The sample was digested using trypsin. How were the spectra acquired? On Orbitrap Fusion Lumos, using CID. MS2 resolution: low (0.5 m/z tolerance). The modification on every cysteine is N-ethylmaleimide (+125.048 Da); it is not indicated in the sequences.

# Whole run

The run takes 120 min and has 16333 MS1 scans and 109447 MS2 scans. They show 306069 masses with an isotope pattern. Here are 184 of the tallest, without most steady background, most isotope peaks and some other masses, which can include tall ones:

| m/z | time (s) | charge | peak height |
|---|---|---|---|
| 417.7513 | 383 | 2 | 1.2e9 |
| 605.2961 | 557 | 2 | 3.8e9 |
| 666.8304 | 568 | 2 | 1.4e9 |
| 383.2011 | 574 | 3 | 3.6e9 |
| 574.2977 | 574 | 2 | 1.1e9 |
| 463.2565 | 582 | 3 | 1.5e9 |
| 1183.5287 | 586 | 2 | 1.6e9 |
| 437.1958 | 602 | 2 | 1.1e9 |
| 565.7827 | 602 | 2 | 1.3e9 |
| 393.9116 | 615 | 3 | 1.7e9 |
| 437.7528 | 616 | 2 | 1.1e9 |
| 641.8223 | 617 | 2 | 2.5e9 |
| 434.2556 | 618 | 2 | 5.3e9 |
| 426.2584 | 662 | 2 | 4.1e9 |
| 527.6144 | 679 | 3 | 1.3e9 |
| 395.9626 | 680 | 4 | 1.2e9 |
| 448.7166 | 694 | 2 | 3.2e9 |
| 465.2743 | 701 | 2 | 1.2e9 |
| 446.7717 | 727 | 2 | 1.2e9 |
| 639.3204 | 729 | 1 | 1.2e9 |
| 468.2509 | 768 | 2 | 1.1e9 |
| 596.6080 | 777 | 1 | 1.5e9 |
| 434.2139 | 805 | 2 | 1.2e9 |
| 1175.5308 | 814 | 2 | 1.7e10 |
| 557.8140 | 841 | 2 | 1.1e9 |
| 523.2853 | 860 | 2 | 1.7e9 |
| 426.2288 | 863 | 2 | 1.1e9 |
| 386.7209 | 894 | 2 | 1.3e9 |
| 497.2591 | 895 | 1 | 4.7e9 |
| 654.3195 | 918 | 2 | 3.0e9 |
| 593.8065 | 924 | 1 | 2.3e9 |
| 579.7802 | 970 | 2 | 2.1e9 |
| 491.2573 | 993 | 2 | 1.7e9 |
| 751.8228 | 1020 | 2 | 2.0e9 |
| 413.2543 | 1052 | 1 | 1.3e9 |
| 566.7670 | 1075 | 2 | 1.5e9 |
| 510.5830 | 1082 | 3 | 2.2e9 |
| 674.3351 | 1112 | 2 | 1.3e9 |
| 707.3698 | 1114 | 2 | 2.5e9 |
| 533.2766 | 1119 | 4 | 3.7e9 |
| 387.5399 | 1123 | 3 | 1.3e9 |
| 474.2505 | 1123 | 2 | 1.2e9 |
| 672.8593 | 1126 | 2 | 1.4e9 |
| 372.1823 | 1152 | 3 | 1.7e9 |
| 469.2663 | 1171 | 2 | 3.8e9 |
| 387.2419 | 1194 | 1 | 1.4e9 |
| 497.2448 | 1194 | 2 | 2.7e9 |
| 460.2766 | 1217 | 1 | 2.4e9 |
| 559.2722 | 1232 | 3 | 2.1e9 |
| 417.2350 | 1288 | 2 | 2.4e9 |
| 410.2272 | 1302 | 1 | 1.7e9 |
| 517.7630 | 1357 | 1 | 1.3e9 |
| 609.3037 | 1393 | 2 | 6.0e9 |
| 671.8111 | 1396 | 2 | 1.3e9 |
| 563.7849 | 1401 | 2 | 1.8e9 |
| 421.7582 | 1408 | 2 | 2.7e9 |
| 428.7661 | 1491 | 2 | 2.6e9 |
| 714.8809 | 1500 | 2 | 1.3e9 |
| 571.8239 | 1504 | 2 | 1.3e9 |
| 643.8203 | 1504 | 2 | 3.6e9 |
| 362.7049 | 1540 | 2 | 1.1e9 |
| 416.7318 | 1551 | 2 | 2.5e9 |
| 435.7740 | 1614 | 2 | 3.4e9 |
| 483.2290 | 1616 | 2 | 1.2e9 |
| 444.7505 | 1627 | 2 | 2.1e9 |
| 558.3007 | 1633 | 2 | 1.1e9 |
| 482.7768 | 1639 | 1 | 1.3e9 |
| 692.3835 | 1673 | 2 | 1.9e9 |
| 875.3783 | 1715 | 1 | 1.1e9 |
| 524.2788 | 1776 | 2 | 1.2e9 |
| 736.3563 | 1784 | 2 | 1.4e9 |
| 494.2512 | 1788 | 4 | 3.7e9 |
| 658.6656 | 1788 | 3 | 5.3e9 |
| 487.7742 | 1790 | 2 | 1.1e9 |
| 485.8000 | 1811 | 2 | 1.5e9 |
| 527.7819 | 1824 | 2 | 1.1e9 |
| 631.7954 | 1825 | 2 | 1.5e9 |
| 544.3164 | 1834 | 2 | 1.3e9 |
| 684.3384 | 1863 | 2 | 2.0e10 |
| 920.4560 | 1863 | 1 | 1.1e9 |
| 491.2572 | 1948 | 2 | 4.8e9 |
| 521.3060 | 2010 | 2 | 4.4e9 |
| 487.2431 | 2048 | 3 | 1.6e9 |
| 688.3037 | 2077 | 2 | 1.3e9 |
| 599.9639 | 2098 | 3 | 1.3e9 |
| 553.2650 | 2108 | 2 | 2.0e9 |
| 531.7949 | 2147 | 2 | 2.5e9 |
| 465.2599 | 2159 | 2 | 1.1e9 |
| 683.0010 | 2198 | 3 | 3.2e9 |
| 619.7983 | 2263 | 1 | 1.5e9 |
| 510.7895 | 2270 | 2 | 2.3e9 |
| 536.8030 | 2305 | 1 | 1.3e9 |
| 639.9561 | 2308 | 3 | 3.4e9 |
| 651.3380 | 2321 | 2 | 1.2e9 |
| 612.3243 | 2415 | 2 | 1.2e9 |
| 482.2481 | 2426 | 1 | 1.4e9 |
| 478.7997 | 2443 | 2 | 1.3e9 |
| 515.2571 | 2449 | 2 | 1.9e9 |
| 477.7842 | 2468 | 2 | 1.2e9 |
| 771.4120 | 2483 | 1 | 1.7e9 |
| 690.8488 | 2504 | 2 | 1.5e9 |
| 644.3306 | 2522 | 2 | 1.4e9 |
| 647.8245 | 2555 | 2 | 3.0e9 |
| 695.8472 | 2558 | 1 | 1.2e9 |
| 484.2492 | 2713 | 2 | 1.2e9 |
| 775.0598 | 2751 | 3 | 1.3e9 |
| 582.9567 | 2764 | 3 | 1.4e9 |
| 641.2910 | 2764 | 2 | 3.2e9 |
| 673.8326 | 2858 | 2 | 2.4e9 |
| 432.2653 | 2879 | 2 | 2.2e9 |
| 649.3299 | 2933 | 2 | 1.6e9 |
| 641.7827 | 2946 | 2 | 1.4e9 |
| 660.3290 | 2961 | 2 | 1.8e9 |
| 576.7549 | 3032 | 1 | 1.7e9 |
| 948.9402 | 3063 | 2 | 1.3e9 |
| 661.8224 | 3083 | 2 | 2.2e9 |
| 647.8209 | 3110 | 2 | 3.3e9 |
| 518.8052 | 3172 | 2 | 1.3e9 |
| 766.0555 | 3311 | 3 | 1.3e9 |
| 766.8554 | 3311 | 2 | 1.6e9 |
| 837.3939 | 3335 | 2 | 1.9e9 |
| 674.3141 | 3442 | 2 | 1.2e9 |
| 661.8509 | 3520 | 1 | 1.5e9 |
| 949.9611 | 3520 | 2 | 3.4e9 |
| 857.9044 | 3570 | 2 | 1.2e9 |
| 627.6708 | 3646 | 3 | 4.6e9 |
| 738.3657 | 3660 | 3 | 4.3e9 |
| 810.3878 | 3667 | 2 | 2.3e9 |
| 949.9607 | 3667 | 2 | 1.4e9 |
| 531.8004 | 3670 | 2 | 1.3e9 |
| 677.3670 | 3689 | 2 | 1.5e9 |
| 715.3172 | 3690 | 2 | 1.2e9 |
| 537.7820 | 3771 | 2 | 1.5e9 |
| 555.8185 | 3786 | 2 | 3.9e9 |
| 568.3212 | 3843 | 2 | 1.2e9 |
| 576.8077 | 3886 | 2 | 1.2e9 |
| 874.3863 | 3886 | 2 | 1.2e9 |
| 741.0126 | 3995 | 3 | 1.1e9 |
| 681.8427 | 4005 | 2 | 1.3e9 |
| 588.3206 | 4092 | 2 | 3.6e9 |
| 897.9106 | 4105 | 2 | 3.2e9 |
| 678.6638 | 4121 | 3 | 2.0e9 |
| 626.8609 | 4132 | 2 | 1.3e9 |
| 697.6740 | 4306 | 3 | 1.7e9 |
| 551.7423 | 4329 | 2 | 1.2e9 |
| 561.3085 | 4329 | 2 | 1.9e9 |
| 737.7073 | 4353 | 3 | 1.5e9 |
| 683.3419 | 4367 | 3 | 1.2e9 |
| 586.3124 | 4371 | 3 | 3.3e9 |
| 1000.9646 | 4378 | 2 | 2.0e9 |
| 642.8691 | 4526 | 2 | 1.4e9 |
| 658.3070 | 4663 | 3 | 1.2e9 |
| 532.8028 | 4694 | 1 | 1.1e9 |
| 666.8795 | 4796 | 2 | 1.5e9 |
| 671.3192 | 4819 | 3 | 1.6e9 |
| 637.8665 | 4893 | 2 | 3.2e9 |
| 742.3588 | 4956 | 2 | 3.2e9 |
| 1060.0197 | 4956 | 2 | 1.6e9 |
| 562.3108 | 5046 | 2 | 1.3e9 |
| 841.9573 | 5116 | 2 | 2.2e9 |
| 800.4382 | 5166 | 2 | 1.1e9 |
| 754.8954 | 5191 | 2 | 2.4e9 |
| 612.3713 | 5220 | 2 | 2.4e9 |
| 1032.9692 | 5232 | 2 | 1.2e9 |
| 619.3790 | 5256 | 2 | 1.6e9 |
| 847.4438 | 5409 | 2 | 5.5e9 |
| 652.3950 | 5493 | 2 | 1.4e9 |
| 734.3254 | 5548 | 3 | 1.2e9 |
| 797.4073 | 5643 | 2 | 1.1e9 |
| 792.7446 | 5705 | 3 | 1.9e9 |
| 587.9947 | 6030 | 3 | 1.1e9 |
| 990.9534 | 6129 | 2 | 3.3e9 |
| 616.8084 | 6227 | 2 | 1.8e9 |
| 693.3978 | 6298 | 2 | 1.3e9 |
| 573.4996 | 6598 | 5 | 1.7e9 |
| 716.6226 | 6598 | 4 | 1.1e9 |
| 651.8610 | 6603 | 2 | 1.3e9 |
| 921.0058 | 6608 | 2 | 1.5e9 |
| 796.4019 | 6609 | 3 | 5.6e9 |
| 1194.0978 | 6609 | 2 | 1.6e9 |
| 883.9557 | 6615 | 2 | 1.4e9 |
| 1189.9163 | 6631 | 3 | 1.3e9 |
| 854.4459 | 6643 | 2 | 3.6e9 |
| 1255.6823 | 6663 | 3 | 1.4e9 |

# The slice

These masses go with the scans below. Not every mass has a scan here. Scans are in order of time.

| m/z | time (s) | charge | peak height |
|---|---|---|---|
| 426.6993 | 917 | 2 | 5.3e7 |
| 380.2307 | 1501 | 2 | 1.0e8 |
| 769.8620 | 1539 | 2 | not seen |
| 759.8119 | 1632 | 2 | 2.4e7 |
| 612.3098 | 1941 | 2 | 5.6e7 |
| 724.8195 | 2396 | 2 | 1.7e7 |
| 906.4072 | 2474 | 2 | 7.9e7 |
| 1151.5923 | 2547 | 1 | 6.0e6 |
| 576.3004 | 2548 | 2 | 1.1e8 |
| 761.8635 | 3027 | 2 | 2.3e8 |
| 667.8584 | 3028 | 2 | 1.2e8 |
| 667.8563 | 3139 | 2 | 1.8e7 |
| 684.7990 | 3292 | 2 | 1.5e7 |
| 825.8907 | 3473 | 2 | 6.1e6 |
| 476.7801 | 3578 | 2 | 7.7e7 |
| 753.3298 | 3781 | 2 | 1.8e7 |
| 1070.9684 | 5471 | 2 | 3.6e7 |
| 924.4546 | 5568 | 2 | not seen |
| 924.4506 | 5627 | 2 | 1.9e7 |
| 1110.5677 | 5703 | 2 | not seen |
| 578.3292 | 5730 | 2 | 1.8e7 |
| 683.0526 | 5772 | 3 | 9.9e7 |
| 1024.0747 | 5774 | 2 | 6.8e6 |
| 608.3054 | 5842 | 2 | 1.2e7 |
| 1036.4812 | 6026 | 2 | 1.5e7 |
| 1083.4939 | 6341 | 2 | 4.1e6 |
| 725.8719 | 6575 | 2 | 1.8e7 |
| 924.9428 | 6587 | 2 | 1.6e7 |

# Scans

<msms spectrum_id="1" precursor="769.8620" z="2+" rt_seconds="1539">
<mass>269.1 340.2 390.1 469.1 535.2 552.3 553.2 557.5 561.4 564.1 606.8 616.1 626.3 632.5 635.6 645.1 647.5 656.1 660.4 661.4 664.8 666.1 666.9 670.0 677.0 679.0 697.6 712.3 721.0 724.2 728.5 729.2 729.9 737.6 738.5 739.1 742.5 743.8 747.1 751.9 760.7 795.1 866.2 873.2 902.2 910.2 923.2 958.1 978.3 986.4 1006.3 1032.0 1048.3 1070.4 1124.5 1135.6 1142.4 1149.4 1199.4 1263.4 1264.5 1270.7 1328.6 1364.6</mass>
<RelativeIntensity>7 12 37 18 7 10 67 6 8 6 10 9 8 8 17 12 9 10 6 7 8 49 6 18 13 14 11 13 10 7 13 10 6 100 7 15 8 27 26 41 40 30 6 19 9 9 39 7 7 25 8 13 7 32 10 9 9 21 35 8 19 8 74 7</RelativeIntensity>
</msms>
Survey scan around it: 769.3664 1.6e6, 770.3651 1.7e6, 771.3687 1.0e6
Putative IDs: {"PIEEM[Oxidation]QELYNTR": "99%"}
Peak labels:
390.1 → y_3 +NTR
553.2 → y_4 +Y
666.1 → y_5 +L
795.1 → y_6 +E
923.2 → y_7 +Q
1070.4 → y_8 +M[Oxidation]
1199.4 → y_9 +E
1328.6 → y_10 +E
664.8 → y_10(2+)
340.2 → b_3 +PIE
469.1 → b_4 +E
616.1 → b_5 +M[Oxidation]
873.2 → b_7 +QE
986.4 → b_8 +L
1149.4 → b_9 +Y
1263.4 → b_10 +N
1364.6 → b_11 +T
535.2 → y_4-H2O
712.3 → y_11-H2O(2+)
760.7 → precursor-H2O(2+)

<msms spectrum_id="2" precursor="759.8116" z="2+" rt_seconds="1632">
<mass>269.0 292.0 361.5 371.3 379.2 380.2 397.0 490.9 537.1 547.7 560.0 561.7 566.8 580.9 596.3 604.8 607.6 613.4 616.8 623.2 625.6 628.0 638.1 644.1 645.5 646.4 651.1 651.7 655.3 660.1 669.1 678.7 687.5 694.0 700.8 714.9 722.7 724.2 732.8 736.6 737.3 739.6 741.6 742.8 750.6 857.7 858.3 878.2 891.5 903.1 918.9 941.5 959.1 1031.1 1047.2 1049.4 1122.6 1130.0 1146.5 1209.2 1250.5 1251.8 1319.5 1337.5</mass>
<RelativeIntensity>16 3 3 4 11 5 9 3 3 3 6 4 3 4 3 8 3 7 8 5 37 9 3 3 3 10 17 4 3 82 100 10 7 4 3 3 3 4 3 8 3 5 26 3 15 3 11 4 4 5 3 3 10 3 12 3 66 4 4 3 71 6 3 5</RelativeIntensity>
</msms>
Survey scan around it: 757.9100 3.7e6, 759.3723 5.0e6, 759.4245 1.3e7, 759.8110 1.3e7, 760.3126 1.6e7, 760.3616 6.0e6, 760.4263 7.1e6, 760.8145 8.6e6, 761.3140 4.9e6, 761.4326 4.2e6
Putative IDs: {"SGCVRDDTYQSY": "99%"}
Peak labels:
269.0 → y_2 +SY
397.0 → y_3 +Q
560.0 → y_4 +Y
1047.2 → y_8
1146.5 → y_9 +V
628.0 → b_5
858.3 → b_7 +DD
959.1 → b_8 +T
1122.6 → b_9 +Y
1250.5 → b_10 +Q
625.6 → b_10(2+)
1337.5 → b_11 +S
669.1 → b_11(2+)
644.1 → y_5-NH3
678.7 → y_10-H2O(2+)
616.8 → b_10-H2O(2+)
1319.5 → b_11-H2O
660.1 → b_11-H2O(2+)
750.6 → precursor-H2O(2+)

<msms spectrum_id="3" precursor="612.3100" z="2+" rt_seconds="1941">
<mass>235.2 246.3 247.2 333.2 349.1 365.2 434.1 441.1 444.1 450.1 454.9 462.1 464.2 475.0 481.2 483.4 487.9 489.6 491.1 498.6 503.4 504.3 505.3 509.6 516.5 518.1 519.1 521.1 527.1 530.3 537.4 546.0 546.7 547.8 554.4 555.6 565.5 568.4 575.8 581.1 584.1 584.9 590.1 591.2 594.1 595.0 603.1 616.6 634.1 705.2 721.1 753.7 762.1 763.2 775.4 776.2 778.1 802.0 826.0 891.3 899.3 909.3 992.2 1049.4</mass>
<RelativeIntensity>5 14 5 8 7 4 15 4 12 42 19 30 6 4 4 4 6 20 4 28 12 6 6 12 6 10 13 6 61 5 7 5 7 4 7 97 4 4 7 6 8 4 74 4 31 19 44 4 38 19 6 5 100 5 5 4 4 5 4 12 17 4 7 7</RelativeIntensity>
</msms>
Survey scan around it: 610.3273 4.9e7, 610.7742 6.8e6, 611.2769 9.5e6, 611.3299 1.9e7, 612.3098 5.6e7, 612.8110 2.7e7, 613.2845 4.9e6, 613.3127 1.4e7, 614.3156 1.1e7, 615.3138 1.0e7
Putative IDs: {"IGGPHGDSGLTGR": "99%"}
Peak labels:
333.2 → y_3 +TGR
503.4 → y_5 +GL
590.1 → y_6 +S
705.2 → y_7 +D
762.1 → y_8 +G
899.3 → y_9 +H
450.1 → y_9(2+)
498.6 → y_10(2+) +P
527.1 → y_11(2+) +G
555.6 → y_12(2+) +G
462.1 → b_5
519.1 → b_6 +G
634.1 → b_7 +D
721.1 → b_8 +S
778.1 → b_9 +G
891.3 → b_10 +L
992.2 → b_11 +T
1049.4 → b_12 +G
489.6 → y_10-H2O(2+)
518.1 → y_11-H2O(2+)
444.1 → b_5-H2O
434.1 → a_5
603.1 → precursor-H2O(2+)
591.2 → y_6+i
763.2 → y_8+i

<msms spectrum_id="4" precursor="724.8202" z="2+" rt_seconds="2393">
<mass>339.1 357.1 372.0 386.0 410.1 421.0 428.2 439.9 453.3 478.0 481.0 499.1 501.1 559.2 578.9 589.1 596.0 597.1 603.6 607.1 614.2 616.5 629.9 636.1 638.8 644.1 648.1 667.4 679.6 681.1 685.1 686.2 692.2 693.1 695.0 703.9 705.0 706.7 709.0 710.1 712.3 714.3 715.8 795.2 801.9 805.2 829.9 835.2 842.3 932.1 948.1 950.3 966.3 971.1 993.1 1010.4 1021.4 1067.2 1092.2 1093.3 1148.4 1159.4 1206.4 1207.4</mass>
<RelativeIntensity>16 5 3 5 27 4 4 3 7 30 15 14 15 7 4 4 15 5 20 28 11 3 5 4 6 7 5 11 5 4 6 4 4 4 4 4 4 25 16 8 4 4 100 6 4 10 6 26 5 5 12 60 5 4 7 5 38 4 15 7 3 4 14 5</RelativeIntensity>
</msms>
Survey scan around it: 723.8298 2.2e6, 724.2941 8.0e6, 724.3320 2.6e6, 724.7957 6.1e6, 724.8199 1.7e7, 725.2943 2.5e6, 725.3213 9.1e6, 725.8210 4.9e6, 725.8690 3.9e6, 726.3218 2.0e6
Putative IDs: {"EINAADIDEGMDR": "99%"}
Peak labels:
421.0 → y_3 +MDR
478.0 → y_4 +G
607.1 → y_5 +E
835.2 → y_7 +ID
950.3 → y_8 +D
1021.4 → y_9 +A
1092.2 → y_10 +A
1206.4 → y_11 +N
603.6 → y_11(2+)
357.1 → b_3 +EIN
428.2 → b_4 +A
499.1 → b_5 +A
614.2 → b_6 +D
842.3 → b_8 +ID
1159.4 → b_11 +EGM
589.1 → y_5-H2O
339.1 → b_3-H2O
410.1 → b_4-H2O
481.0 → b_5-H2O
715.8 → precursor-H2O(2+)
1093.3 → y_10+i
1207.4 → y_11+i

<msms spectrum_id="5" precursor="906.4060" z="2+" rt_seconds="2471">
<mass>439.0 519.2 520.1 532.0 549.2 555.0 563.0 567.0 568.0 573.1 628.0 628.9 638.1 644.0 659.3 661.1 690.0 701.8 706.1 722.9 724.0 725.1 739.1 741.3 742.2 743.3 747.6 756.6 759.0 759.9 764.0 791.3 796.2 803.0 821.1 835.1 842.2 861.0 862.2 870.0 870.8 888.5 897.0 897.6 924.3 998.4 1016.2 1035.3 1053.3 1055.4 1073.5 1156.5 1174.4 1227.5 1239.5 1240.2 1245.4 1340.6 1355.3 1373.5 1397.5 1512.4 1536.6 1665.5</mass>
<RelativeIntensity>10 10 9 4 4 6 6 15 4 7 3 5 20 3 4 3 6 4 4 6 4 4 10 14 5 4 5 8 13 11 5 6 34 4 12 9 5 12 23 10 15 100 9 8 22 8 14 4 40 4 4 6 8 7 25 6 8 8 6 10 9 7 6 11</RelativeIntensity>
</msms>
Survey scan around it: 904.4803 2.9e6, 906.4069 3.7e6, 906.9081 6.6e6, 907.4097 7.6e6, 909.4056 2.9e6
Putative IDs: {"GIEDGTWEQGTAQYEK": "99%"}
Peak labels:
439.0 → y_3 +YEK
567.0 → y_4 +Q
638.1 → y_5 +A
739.1 → y_6 +T
796.2 → y_7 +G
924.3 → y_8 +Q
1053.3 → y_9 +E
1239.5 → y_10 +W
1340.6 → y_11 +T
1397.5 → y_12 +G
1512.4 → y_13 +D
821.1 → y_14(2+) +E
573.1 → b_6
1016.2 → b_9 +WEQ
1174.4 → b_11 +GT
1245.4 → b_12 +A
1373.5 → b_13 +Q
1536.6 → b_14 +Y
1665.5 → b_15 +E
549.2 → y_4-H2O
1035.3 → y_9-H2O
555.0 → b_6-H2O
741.3 → b_7-H2O
998.4 → b_9-H2O
1055.4 → b_10-H2O
1355.3 → b_13-H2O
897.0 → precursor-H2O(2+)
568.0 → y_4+i
742.2 → b_7-H2O+i

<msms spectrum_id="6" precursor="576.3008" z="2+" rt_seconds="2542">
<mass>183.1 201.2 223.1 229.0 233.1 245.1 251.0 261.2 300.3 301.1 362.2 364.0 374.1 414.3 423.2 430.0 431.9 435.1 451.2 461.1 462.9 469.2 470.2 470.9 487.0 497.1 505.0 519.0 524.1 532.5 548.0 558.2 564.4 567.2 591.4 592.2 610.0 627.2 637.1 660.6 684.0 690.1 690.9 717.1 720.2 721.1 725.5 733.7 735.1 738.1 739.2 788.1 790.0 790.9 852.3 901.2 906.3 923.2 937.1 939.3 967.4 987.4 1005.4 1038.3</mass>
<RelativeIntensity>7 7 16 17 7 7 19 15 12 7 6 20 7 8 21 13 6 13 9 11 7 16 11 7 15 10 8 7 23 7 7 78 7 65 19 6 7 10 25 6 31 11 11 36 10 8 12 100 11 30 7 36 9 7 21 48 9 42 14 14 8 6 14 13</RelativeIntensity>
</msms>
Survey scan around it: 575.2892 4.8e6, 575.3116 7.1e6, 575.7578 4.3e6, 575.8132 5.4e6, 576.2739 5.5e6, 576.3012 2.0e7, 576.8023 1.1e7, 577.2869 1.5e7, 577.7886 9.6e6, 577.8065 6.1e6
Putative IDs: {"LDANTLTFEK": "99%"}
Peak labels:
423.2 → y_3 +FEK
524.1 → y_4 +T
637.1 → y_5 +L
738.1 → y_6 +T
852.3 → y_7 +N
923.2 → y_8 +A
1038.3 → y_9 +D
229.0 → b_2 +LD
1005.4 → b_9
720.2 → y_6-H2O
906.3 → y_8-NH3
497.1 → b_5-H2O
987.4 → b_9-H2O
567.2 → precursor-H2O(2+)
739.2 → y_6+i

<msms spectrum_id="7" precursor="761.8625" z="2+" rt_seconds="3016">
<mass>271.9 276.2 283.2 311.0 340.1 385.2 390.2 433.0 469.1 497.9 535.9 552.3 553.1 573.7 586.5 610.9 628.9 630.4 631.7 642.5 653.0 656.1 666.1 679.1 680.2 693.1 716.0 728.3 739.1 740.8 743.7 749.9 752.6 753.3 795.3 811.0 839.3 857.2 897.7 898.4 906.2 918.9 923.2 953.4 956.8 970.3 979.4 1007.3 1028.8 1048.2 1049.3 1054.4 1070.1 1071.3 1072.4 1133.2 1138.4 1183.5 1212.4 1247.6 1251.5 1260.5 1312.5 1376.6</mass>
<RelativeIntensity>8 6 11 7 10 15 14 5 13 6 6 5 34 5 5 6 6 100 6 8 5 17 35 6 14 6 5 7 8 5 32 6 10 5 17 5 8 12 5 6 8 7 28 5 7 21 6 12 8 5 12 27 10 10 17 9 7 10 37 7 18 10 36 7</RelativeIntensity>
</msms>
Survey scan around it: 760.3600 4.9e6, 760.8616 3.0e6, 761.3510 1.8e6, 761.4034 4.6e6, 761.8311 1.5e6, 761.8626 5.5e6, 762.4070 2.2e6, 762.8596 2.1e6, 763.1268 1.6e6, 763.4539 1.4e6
Compared with scan 1, the neutral mass is about 16.00 Da lighter. Shared peaks include that scan's b_3, b_4, y_3, y_4, y_5 and y_6. Moved by the same mass: scan 1's b_7 to 857.2, b_8 to 970.3, y_8 to 1054.4, y_9 to 1183.5, y_10 to 1312.5.
Putative IDs: {"PIEEMQELYNTR": "99%"}
Peak labels:
390.2 → y_3 +NTR
553.1 → y_4 +Y
666.1 → y_5 +L
795.3 → y_6 +E
1054.4 → y_8 +MQ
1183.5 → y_9 +E
1312.5 → y_10 +E
340.1 → b_3 +PIE
469.1 → b_4 +E
728.3 → b_6 +MQ
857.2 → b_7 +E
970.3 → b_8 +L
839.3 → b_7-H2O
953.4 → b_8-NH3
752.6 → precursor-H2O(2+)

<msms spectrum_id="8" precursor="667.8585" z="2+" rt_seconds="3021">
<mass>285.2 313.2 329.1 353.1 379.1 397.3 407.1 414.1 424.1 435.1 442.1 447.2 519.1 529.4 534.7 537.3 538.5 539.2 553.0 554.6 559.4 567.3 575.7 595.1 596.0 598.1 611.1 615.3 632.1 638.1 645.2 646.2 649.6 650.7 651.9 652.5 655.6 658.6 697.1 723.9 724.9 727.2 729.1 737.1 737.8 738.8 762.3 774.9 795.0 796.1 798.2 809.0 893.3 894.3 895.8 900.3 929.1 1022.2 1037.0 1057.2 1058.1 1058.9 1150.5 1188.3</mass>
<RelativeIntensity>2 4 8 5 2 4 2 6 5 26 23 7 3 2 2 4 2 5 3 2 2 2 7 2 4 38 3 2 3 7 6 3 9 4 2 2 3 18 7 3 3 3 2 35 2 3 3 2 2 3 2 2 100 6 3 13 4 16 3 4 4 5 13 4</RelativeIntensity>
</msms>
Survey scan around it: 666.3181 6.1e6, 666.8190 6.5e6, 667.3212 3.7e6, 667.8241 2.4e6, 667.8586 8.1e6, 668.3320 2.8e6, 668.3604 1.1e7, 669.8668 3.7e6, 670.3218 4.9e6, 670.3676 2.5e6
Putative IDs: {"AIGAEPVVYPYR": "99%"}
Peak labels:
435.1 → y_3 +PYR
598.1 → y_4 +Y
697.1 → y_5 +V
796.1 → y_6 +V
893.3 → y_7 +P
1022.2 → y_8 +E
1150.5 → y_10 +GA
442.1 → b_5
539.2 → b_6 +P
638.1 → b_7 +V
737.1 → b_8 +V
900.3 → b_9 +Y
424.1 → b_5-H2O
414.1 → a_5
658.6 → precursor-H2O(2+)
894.3 → y_7+i

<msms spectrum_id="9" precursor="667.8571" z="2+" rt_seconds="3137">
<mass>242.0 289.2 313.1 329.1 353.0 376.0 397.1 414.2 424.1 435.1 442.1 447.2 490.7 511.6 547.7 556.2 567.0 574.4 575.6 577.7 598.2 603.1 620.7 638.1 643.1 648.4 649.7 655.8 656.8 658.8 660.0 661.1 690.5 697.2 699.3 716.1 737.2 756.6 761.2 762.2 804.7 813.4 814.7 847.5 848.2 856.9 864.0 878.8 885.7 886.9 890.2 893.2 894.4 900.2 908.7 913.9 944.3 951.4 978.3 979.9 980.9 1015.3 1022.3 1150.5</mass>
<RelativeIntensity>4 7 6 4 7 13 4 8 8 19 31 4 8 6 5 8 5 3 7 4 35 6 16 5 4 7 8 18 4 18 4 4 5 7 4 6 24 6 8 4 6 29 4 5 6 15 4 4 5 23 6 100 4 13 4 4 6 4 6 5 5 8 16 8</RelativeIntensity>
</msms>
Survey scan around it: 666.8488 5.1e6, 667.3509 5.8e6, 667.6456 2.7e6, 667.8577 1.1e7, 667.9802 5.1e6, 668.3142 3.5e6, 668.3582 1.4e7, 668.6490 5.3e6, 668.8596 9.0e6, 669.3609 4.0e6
Same precursor as scan 8, but 2 min later. Shared peaks include that scan's b_8, b_9, y_3, y_4, y_5, y_7, y_8 and y_10.
Putative IDs: {"AIGAEPVVYPYR": "99%"}
Peak labels:
435.1 → y_3 +PYR
598.2 → y_4 +Y
697.2 → y_5 +V
893.2 → y_7 +PV
1022.3 → y_8 +E
1150.5 → y_10 +GA
242.0 → b_3 +AIG
313.1 → b_4 +A
442.1 → b_5 +E
638.1 → b_7 +PV
737.2 → b_8 +V
900.2 → b_9 +Y
424.1 → b_5-H2O
658.8 → precursor-H2O(2+)
894.4 → y_7+i

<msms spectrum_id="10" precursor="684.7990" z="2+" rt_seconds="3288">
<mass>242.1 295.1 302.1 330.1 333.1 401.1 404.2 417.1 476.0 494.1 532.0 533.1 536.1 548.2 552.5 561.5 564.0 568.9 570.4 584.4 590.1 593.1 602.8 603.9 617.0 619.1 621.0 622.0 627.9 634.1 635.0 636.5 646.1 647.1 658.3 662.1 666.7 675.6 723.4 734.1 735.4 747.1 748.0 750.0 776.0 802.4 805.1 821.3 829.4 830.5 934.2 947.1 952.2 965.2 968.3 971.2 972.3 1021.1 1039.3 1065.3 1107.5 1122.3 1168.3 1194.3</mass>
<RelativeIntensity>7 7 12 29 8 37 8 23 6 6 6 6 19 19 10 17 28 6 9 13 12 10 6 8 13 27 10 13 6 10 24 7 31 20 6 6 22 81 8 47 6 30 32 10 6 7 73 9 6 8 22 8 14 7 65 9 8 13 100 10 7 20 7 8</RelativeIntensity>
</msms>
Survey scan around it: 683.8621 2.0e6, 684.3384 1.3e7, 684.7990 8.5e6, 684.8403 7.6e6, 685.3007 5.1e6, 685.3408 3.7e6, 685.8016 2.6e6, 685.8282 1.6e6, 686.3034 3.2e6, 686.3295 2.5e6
Putative IDs: {"TCAYADAMLER": "99%"}
Peak labels:
417.1 → y_3 +LER
548.2 → y_4 +M
619.1 → y_5 +A
734.1 → y_6 +D
805.1 → y_7 +A
968.3 → y_8 +Y
1039.3 → y_9 +A
634.1 → y_10(2+) +C
330.1 → b_2 +TC
401.1 → b_3 +A
564.0 → b_4 +Y
635.0 → b_5 +A
750.0 → b_6 +D
821.3 → b_7 +A
952.2 → b_8 +M
1065.3 → b_9 +L
1194.3 → b_10 +E
617.0 → b_5-H2O
934.2 → b_8-H2O
302.1 → a_2
536.1 → a_4
675.6 → precursor-H2O(2+)

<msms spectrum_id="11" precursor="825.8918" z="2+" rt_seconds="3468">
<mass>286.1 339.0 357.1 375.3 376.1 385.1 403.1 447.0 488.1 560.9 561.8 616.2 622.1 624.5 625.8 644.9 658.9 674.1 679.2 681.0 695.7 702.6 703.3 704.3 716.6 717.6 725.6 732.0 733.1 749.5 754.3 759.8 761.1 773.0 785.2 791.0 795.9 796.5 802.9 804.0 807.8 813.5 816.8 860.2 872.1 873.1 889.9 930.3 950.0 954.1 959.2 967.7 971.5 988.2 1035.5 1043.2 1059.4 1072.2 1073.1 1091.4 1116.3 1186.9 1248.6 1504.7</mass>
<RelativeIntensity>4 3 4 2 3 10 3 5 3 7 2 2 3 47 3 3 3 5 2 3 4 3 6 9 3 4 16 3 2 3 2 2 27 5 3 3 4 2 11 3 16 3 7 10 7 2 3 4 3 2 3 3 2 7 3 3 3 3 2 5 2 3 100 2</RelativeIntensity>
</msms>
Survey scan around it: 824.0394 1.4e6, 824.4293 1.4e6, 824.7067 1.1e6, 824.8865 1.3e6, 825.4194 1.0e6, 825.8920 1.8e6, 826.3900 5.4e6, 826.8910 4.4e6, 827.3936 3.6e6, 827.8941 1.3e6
Putative IDs: {"ESSVPYQVSLNAGYH": "99%"}
Peak labels:
376.1 → y_3 +GYH
447.0 → y_4 +A
560.9 → y_5 +N
674.1 → y_6 +L
761.1 → y_7 +S
860.2 → y_8 +V
988.2 → y_9 +Q
1248.6 → y_11 +PY
624.5 → y_11(2+)
403.1 → b_4
385.1 → b_4-H2O
773.0 → b_7-H2O
872.1 → b_8-H2O
959.2 → b_9-H2O
1072.2 → b_10-H2O
816.8 → precursor-H2O(2+)
561.8 → y_5+i
1073.1 → b_10-H2O+i

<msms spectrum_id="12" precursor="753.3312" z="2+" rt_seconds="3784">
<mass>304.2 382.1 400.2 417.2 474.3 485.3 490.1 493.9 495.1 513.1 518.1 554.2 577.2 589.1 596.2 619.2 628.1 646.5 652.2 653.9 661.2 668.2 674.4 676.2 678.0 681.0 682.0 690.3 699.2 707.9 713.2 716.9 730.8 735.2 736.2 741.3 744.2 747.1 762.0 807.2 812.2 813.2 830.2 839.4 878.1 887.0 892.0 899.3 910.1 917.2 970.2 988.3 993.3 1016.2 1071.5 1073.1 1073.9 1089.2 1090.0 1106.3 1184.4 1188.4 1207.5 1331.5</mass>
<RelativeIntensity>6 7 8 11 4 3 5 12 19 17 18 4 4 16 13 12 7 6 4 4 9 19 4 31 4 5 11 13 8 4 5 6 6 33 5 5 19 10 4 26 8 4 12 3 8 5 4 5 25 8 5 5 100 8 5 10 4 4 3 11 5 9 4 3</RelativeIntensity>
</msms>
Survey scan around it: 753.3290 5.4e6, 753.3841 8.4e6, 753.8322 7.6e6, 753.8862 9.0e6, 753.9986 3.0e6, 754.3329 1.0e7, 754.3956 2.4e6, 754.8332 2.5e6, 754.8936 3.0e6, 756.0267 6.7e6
Putative IDs: {"GLFDYYGAEDAER": "99%"}
Peak labels:
304.2 → y_2 +ER
490.1 → y_4 +DA
619.2 → y_5 +E
690.3 → y_6 +A
747.1 → y_7 +G
910.1 → y_8 +Y
1188.4 → y_10 +DY
668.2 → y_11(2+) +F
596.2 → b_5
1016.2 → b_9
1331.5 → b_12 +DAE
741.3 → b_6-H2O
1184.4 → b_11-H2O
988.3 → a_9
744.2 → precursor-H2O(2+)

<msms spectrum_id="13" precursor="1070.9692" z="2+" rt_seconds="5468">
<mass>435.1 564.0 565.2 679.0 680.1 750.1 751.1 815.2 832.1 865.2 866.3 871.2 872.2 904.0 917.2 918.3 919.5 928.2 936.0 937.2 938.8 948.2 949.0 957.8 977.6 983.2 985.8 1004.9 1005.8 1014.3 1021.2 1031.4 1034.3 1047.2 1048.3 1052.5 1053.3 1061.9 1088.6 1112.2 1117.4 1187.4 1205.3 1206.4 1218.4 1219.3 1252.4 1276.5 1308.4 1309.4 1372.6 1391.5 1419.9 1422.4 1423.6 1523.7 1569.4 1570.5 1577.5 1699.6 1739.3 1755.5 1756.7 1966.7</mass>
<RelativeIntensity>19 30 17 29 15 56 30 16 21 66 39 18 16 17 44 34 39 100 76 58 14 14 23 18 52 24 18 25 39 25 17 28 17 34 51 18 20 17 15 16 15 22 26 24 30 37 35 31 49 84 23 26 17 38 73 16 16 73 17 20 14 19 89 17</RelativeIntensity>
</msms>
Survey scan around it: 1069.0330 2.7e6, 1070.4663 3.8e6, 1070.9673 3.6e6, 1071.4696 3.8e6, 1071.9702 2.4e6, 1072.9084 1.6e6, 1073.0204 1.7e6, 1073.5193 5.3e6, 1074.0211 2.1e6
Putative IDs: {"VSVVGEFN[Deamidated]GWEADADEMER": "75%", "VSVVGEFNGWEADADEMER picked at isotope +1": "15%"}
Deamidation and a 13C precursor both add about 1 Da.
Peak labels for the first candidate:
435.1 → y_3 +MER
564.0 → y_4 +E
679.0 → y_5 +D
750.1 → y_6 +A
865.2 → y_7 +D
936.0 → y_8 +A
1308.4 → y_11 +GWE
1423.6 → y_12 +N[Deamidated]
1570.5 → y_13 +F
1699.6 → y_14 +E
1756.7 → y_15 +G
928.2 → y_16(2+) +V
977.6 → y_17(2+) +V
1021.2 → y_18(2+) +S
1205.3 → b_11
1276.5 → b_12 +A
1391.5 → b_13 +D
1577.5 → b_15 +AD
1966.7 → b_18 +EME
815.2 → b_8-H2O
1187.4 → b_11-H2O
1061.9 → precursor-H2O(2+)
680.1 → y_5+i
751.1 → y_6+i
866.3 → y_7+i
1206.4 → b_11+i

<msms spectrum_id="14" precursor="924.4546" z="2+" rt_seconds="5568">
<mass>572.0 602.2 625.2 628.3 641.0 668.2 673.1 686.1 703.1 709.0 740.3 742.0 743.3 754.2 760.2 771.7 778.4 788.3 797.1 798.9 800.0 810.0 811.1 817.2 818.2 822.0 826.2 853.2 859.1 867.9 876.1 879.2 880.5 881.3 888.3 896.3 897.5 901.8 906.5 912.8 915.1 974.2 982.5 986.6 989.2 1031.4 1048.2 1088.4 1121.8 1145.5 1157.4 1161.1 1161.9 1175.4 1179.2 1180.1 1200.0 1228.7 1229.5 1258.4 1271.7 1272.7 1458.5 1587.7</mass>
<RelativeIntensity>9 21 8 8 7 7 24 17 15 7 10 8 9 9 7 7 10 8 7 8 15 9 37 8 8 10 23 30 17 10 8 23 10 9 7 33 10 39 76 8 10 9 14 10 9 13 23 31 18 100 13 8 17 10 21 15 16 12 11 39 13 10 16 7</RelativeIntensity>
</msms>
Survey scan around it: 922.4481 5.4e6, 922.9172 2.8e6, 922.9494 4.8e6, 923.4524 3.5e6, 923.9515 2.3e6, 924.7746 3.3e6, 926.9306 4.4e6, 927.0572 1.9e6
Putative IDs: {"NGAFSLIGGGDSVACINK": "99%"}
Peak labels:
602.2 → y_4
673.1 → y_5 +A
974.2 → y_8 +DSV
1031.4 → y_9 +G
1088.4 → y_10 +G
1145.5 → y_11 +G
1258.4 → y_12 +I
1458.5 → y_14 +SL
703.1 → b_7
760.2 → b_8 +G
817.2 → b_9 +G
989.2 → b_11 +GD
1175.4 → b_13 +SV
754.2 → y_6-H2O
572.0 → b_6-H2O
742.0 → b_8-H2O
743.3 → b_8-NH3
1157.4 → b_13-H2O
686.1 → b_7-NH3 or y_13(2+)
915.1 → precursor-H2O(2+)

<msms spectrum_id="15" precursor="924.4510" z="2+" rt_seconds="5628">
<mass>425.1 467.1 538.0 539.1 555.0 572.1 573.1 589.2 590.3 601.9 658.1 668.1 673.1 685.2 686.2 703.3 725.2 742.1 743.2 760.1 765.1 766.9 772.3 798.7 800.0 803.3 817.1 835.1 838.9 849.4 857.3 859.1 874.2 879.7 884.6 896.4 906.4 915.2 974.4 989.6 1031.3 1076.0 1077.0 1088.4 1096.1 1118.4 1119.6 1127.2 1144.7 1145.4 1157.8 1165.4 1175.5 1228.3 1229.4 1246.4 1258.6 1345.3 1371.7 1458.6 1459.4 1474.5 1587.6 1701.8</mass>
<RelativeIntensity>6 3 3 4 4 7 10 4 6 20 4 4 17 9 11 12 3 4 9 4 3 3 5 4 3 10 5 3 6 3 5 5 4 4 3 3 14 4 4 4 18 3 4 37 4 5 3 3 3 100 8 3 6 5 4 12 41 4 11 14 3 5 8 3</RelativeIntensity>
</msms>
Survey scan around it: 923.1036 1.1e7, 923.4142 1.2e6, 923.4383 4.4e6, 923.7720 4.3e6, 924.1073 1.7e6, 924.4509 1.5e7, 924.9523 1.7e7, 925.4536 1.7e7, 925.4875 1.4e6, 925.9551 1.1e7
The same precursor as scan 14. The peaks in common include that scan's y_4, y_5, y_8, y_9, y_10, y_11, y_12 and y_14.
Putative IDs: {"NGAFSLIGGGDSVACINK": "99%"}
Peak labels:
601.9 → y_4
673.1 → y_5 +A
772.3 → y_6 +V
974.4 → y_8 +DS
1031.3 → y_9 +G
1088.4 → y_10 +G
1145.4 → y_11 +G
1258.6 → y_12 +I
1371.7 → y_13 +L
1458.6 → y_14 +S
803.3 → y_15(2+) +F
838.9 → y_16(2+) +A
590.3 → b_6
703.3 → b_7 +I
760.1 → b_8 +G
874.2 → b_10 +GG
989.6 → b_11 +D
1175.5 → b_13 +SV
1246.4 → b_14 +A
1474.5 → b_15 +C
1701.8 → b_17 +IN
572.1 → b_6-H2O
685.2 → b_7-H2O
743.2 → b_8-NH3
857.3 → b_10-NH3
573.1 → b_6-NH3 or y_11(2+)
686.2 → b_7-NH3 or y_13(2+)
1459.4 → y_14+i

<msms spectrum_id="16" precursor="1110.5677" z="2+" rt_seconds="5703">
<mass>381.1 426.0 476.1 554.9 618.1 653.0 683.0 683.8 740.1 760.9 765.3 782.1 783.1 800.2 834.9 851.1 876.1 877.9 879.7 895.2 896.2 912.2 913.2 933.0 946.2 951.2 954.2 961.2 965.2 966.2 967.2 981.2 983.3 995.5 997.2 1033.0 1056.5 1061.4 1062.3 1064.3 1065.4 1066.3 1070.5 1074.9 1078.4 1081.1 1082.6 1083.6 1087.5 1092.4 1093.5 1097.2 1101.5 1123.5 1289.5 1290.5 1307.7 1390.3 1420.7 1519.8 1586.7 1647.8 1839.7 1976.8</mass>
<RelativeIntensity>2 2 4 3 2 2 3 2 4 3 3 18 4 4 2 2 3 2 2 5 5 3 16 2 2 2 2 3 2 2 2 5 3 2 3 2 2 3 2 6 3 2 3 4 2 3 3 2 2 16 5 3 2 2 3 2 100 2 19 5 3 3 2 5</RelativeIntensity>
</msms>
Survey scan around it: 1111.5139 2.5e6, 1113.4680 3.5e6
Putative IDs: {"EEGQEQVIPINAGDLFVHPK": "99%"}
Peak labels:
381.1 → y_3 +HPK
740.1 → y_6 +LFV
912.2 → y_8 +GD
983.3 → y_9 +A
1097.2 → y_10 +N
1307.7 → y_12 +PI
1420.7 → y_13 +I
1519.8 → y_14 +V
1647.8 → y_15 +Q
800.2 → b_7
913.2 → b_8 +I
1123.5 → b_10 +PI
1839.7 → b_17
1976.8 → b_18 +H
1289.5 → y_12-H2O
426.0 → b_4-H2O
554.9 → b_5-H2O
683.0 → b_6-H2O
782.1 → b_7-H2O
1101.5 → precursor-H2O(2+)

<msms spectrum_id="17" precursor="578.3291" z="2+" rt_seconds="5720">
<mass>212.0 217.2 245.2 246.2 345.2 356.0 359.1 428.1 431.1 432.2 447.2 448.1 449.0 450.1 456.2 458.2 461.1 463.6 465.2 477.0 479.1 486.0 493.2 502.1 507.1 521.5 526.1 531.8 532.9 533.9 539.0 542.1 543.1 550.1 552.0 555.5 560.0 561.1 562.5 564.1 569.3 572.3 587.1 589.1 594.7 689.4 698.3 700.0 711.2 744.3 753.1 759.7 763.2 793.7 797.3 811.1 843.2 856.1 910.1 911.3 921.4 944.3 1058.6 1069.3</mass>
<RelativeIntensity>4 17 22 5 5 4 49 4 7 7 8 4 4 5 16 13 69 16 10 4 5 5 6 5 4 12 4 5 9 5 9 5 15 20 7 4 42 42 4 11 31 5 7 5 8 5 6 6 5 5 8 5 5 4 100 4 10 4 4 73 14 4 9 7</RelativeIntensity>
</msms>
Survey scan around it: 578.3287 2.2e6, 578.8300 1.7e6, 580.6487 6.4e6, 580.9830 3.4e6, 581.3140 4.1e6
Putative IDs: {"PFNPLELVAR": "99%"}
Peak labels:
345.2 → y_3 +VAR
458.2 → y_4 +L
797.3 → y_7 +PLE
911.3 → y_8 +N
1058.6 → y_9 +F
245.2 → b_2 +PF
359.1 → b_3 +N
456.2 → b_4 +P
698.3 → b_6 +LE
447.2 → y_8-H2O(2+)
217.2 → a_2
428.1 → a_4

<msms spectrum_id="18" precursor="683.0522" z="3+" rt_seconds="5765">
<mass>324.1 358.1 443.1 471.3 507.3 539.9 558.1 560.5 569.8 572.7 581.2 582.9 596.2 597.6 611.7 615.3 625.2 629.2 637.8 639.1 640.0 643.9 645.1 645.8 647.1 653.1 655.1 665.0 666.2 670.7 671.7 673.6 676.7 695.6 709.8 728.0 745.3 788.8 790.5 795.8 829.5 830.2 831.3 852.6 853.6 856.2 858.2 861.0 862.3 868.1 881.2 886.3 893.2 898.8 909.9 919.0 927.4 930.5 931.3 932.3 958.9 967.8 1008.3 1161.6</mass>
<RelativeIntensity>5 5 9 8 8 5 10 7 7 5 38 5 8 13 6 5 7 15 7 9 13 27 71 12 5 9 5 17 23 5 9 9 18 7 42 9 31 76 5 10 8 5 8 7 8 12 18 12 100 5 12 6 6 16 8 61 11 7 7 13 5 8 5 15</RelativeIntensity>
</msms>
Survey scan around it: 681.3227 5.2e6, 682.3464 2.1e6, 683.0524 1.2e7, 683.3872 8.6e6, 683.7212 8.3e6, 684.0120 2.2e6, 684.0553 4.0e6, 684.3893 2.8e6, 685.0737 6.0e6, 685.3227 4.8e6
Putative IDs: {"LPIFSASGLPHANLAAQIAR": "99%"}
Peak labels:
856.2 → y_8
927.4 → y_9 +A
1161.6 → y_11 +PH
581.2 → y_11(2+)
637.8 → y_12(2+) +L
666.2 → y_13(2+) +G
788.8 → y_16(2+) +SAS
862.3 → y_17(2+) +F
919.0 → y_18(2+) +I
324.1 → b_3 +LPI
471.3 → b_4 +F
886.3 → b_9
596.2 → b_12(2+) +PHA
653.1 → b_13(2+) +N
909.9 → y_18-H2O(2+)
443.1 → a_4
558.1 → y_5 or b_5
629.2 → y_6 or b_6
709.8 → y_14(2+) or b_14(2+)
745.3 → y_15(2+) or b_15(2+)

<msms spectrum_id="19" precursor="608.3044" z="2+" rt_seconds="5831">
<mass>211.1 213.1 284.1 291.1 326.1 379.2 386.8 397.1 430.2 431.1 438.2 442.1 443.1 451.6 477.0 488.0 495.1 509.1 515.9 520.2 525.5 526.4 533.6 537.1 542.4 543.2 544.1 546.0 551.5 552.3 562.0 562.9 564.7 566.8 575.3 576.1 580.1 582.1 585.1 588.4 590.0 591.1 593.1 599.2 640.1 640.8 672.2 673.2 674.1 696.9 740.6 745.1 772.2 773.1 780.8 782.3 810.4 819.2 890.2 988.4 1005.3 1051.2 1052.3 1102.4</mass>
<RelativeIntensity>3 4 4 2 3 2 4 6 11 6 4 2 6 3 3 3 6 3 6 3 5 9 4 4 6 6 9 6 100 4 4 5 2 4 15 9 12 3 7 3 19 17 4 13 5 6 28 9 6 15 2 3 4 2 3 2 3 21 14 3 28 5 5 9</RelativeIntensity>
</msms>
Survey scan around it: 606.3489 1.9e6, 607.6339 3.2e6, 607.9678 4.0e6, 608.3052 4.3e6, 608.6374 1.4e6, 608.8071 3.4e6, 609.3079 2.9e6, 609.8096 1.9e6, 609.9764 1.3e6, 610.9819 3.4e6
Putative IDs: {"LPDAFSFFSGK": "99%"}
Peak labels:
291.1 → y_3 +SGK
438.2 → y_4 +F
585.1 → y_5 +F
672.2 → y_6 +S
819.2 → y_7 +F
890.2 → y_8 +A
1005.3 → y_9 +D
1102.4 → y_10 +P
551.5 → y_10(2+)
211.1 → b_2 +LP
326.1 → b_3 +D
397.1 → b_4 +A
544.1 → b_5 +F
599.2 → precursor-H2O(2+)
673.2 → y_6+i

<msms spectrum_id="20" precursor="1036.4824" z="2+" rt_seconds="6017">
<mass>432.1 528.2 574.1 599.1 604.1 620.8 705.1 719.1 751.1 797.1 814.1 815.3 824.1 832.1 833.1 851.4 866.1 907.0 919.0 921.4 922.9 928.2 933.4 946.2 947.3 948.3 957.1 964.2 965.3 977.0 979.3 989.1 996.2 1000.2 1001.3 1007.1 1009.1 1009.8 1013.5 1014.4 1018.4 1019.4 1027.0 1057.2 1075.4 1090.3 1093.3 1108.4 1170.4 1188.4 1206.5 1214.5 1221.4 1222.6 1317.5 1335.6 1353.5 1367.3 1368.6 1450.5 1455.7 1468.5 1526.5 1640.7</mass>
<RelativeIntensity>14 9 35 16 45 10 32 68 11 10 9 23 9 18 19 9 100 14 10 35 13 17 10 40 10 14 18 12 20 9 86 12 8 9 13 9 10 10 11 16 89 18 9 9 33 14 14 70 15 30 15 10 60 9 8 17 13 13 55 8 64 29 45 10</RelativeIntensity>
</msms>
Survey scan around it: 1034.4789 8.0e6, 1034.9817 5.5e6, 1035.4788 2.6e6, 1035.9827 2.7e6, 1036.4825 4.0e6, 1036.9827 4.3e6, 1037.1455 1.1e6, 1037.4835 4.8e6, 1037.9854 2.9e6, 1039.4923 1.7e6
Putative IDs: {"GTTGTQASFLELFDGDQER": "99%"}
Peak labels:
432.1 → y_3 +QER
604.1 → y_5 +GD
719.1 → y_6 +D
866.1 → y_7 +F
979.3 → y_8 +L
1108.4 → y_9 +E
1221.4 → y_10 +L
1368.6 → y_11 +F
1455.7 → y_12 +S
1526.5 → y_13 +A
907.0 → y_16(2+) +GTQ
851.4 → b_9
964.2 → b_10 +L
1093.3 → b_11 +E
1206.5 → b_12 +L
1353.5 → b_13 +F
1468.5 → b_14 +D
1090.3 → y_9-H2O
528.2 → b_6-H2O
599.1 → b_7-H2O
833.1 → b_9-H2O
946.2 → b_10-H2O
1075.4 → b_11-H2O
1188.4 → b_12-H2O
1335.6 → b_13-H2O
1450.5 → b_14-H2O
1222.6 → y_10+i

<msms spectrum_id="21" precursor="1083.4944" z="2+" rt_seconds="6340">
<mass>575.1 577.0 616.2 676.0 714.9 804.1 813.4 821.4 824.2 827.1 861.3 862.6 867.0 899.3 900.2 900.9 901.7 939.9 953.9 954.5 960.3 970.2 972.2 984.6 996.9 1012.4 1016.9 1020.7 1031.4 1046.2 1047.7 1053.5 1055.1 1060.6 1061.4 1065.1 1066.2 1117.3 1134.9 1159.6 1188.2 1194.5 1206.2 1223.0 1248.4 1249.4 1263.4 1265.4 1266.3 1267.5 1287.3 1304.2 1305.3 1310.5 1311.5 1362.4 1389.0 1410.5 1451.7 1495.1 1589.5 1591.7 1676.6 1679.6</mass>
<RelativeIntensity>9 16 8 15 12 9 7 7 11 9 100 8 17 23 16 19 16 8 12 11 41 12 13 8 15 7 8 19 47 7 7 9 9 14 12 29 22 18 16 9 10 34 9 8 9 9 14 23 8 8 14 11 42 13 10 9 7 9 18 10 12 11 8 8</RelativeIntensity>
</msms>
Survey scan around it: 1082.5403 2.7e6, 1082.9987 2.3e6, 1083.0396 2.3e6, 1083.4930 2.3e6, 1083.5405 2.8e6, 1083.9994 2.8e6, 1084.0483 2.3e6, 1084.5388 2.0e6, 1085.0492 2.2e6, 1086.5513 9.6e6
Putative IDs: {"GGVADSCWAYAVGQVSDEVK": "99%"}
Peak labels:
577.0 → y_5
676.0 → y_6 +V
804.1 → y_7 +Q
861.3 → y_8 +G
960.3 → y_9 +V
1031.4 → y_10 +A
1194.5 → y_11 +Y
1265.4 → y_12 +A
1451.7 → y_13 +W
1679.6 → y_14 +C
1055.1 → y_19(2+)
714.9 → b_7
972.2 → b_9 +WA
1206.2 → b_11 +YA
1305.3 → b_12 +V
1362.4 → b_13 +G
1589.5 → b_15 +QV
1676.6 → b_16 +S
1248.4 → y_12-NH3
1117.3 → b_10-H2O
1188.2 → b_11-H2O
1287.3 → b_12-H2O
1266.3 → y_12+i

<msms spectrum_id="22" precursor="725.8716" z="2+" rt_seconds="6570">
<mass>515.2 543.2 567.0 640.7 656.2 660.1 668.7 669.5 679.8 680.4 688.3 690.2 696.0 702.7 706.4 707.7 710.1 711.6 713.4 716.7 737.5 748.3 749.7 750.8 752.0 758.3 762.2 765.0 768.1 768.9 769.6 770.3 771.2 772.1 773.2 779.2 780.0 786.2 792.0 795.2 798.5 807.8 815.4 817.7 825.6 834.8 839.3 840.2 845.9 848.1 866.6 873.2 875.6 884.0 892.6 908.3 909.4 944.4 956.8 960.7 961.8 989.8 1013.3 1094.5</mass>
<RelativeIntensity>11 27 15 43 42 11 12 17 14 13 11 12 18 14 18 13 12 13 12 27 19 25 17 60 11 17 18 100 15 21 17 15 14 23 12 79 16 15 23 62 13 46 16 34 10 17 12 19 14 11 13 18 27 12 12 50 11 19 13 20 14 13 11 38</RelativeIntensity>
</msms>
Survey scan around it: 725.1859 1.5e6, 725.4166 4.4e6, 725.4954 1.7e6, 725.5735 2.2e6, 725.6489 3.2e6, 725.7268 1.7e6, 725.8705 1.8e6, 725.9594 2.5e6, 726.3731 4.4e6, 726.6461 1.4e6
Putative IDs: {"IGWWIDLEQYK": "99%"}
Peak labels:
795.2 → y_6
908.3 → y_7 +I
1094.5 → y_8 +W
640.7 → y_9(2+) +W
543.2 → b_4
656.2 → b_5 +I
1013.3 → b_8 +DLE
515.2 → a_4
716.7 → precursor-H2O(2+)
909.4 → y_7+i

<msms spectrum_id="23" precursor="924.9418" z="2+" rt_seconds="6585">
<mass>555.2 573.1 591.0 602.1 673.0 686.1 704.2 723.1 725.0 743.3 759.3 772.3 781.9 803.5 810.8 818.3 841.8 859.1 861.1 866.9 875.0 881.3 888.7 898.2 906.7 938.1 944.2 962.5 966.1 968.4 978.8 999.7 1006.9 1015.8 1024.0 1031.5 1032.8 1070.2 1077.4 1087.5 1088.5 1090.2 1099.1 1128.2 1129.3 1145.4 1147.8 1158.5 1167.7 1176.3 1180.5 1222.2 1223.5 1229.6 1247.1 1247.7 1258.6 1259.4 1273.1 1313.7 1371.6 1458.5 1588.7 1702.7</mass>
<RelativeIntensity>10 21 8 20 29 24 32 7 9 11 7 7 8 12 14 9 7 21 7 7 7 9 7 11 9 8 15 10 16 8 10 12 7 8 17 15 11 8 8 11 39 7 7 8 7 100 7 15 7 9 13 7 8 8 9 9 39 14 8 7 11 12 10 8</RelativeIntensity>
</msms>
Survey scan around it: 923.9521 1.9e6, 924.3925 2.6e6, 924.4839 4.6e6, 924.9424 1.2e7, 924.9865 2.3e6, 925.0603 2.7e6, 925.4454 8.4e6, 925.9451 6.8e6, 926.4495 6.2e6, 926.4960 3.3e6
Against scan 14, the neutral mass is about 0.97 Da heavier. The peaks in common include that scan's y_4, y_9, y_10, y_11 and y_12.
Putative IDs: {"N[Deamidated]GAFSLIGGGDSVACINK": "98%"}
Peak labels:
602.1 → y_4
772.3 → y_6 +VA
1031.5 → y_9 +GDS
1088.5 → y_10 +G
1145.4 → y_11 +G
1258.6 → y_12 +I
1371.6 → y_13 +L
803.5 → y_15(2+) +FS
591.0 → b_6
704.2 → b_7 +I
818.3 → b_9 +GG
1077.4 → b_12 +GDS
1176.3 → b_13 +V
1247.7 → b_14 +A
1588.7 → b_16 +CI
1702.7 → b_17 +N
743.3 → b_8-H2O
1158.5 → b_13-H2O
1229.6 → b_14-H2O
573.1 → b_6-H2O or y_11(2+)
686.1 → b_7-H2O or y_13(2+)
1458.5 → y_14 or b_15-NH3

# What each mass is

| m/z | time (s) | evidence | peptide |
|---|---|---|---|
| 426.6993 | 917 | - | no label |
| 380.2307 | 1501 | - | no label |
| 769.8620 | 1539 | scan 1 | PIEEM[Oxidation]QELYNTR |
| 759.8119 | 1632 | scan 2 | SGCVRDDTYQSY |
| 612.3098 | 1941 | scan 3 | IGGPHGDSGLTGR |
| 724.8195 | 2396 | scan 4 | EINAADIDEGMDR |
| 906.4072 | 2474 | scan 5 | GIEDGTWEQGTAQYEK |
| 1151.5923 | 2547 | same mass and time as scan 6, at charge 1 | LDANTLTFEK |
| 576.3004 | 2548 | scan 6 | LDANTLTFEK |
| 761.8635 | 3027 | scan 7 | PIEEMQELYNTR |
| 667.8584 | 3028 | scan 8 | AIGAEPVVYPYR |
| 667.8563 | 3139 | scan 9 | AIGAEPVVYPYR |
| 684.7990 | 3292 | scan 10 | TCAYADAMLER |
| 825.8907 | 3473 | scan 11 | ESSVPYQVSLNAGYH |
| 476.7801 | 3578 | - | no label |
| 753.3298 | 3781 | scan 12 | GLFDYYGAEDAER |
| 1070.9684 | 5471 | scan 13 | VSVVGEFN[Deamidated]GWEADADEMER (uncertain) |
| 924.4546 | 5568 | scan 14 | NGAFSLIGGGDSVACINK |
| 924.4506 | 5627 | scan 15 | NGAFSLIGGGDSVACINK |
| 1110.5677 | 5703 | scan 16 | EEGQEQVIPINAGDLFVHPK |
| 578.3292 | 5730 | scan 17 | PFNPLELVAR |
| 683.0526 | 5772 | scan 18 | LPIFSASGLPHANLAAQIAR |
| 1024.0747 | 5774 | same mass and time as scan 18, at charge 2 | LPIFSASGLPHANLAAQIAR |
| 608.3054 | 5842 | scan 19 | LPDAFSFFSGK |
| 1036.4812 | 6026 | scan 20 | GTTGTQASFLELFDGDQER |
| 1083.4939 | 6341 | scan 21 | GGVADSCWAYAVGQVSDEVK |
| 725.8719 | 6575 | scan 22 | IGWWIDLEQYK |
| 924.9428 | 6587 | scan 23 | N[Deamidated]GAFSLIGGGDSVACINK |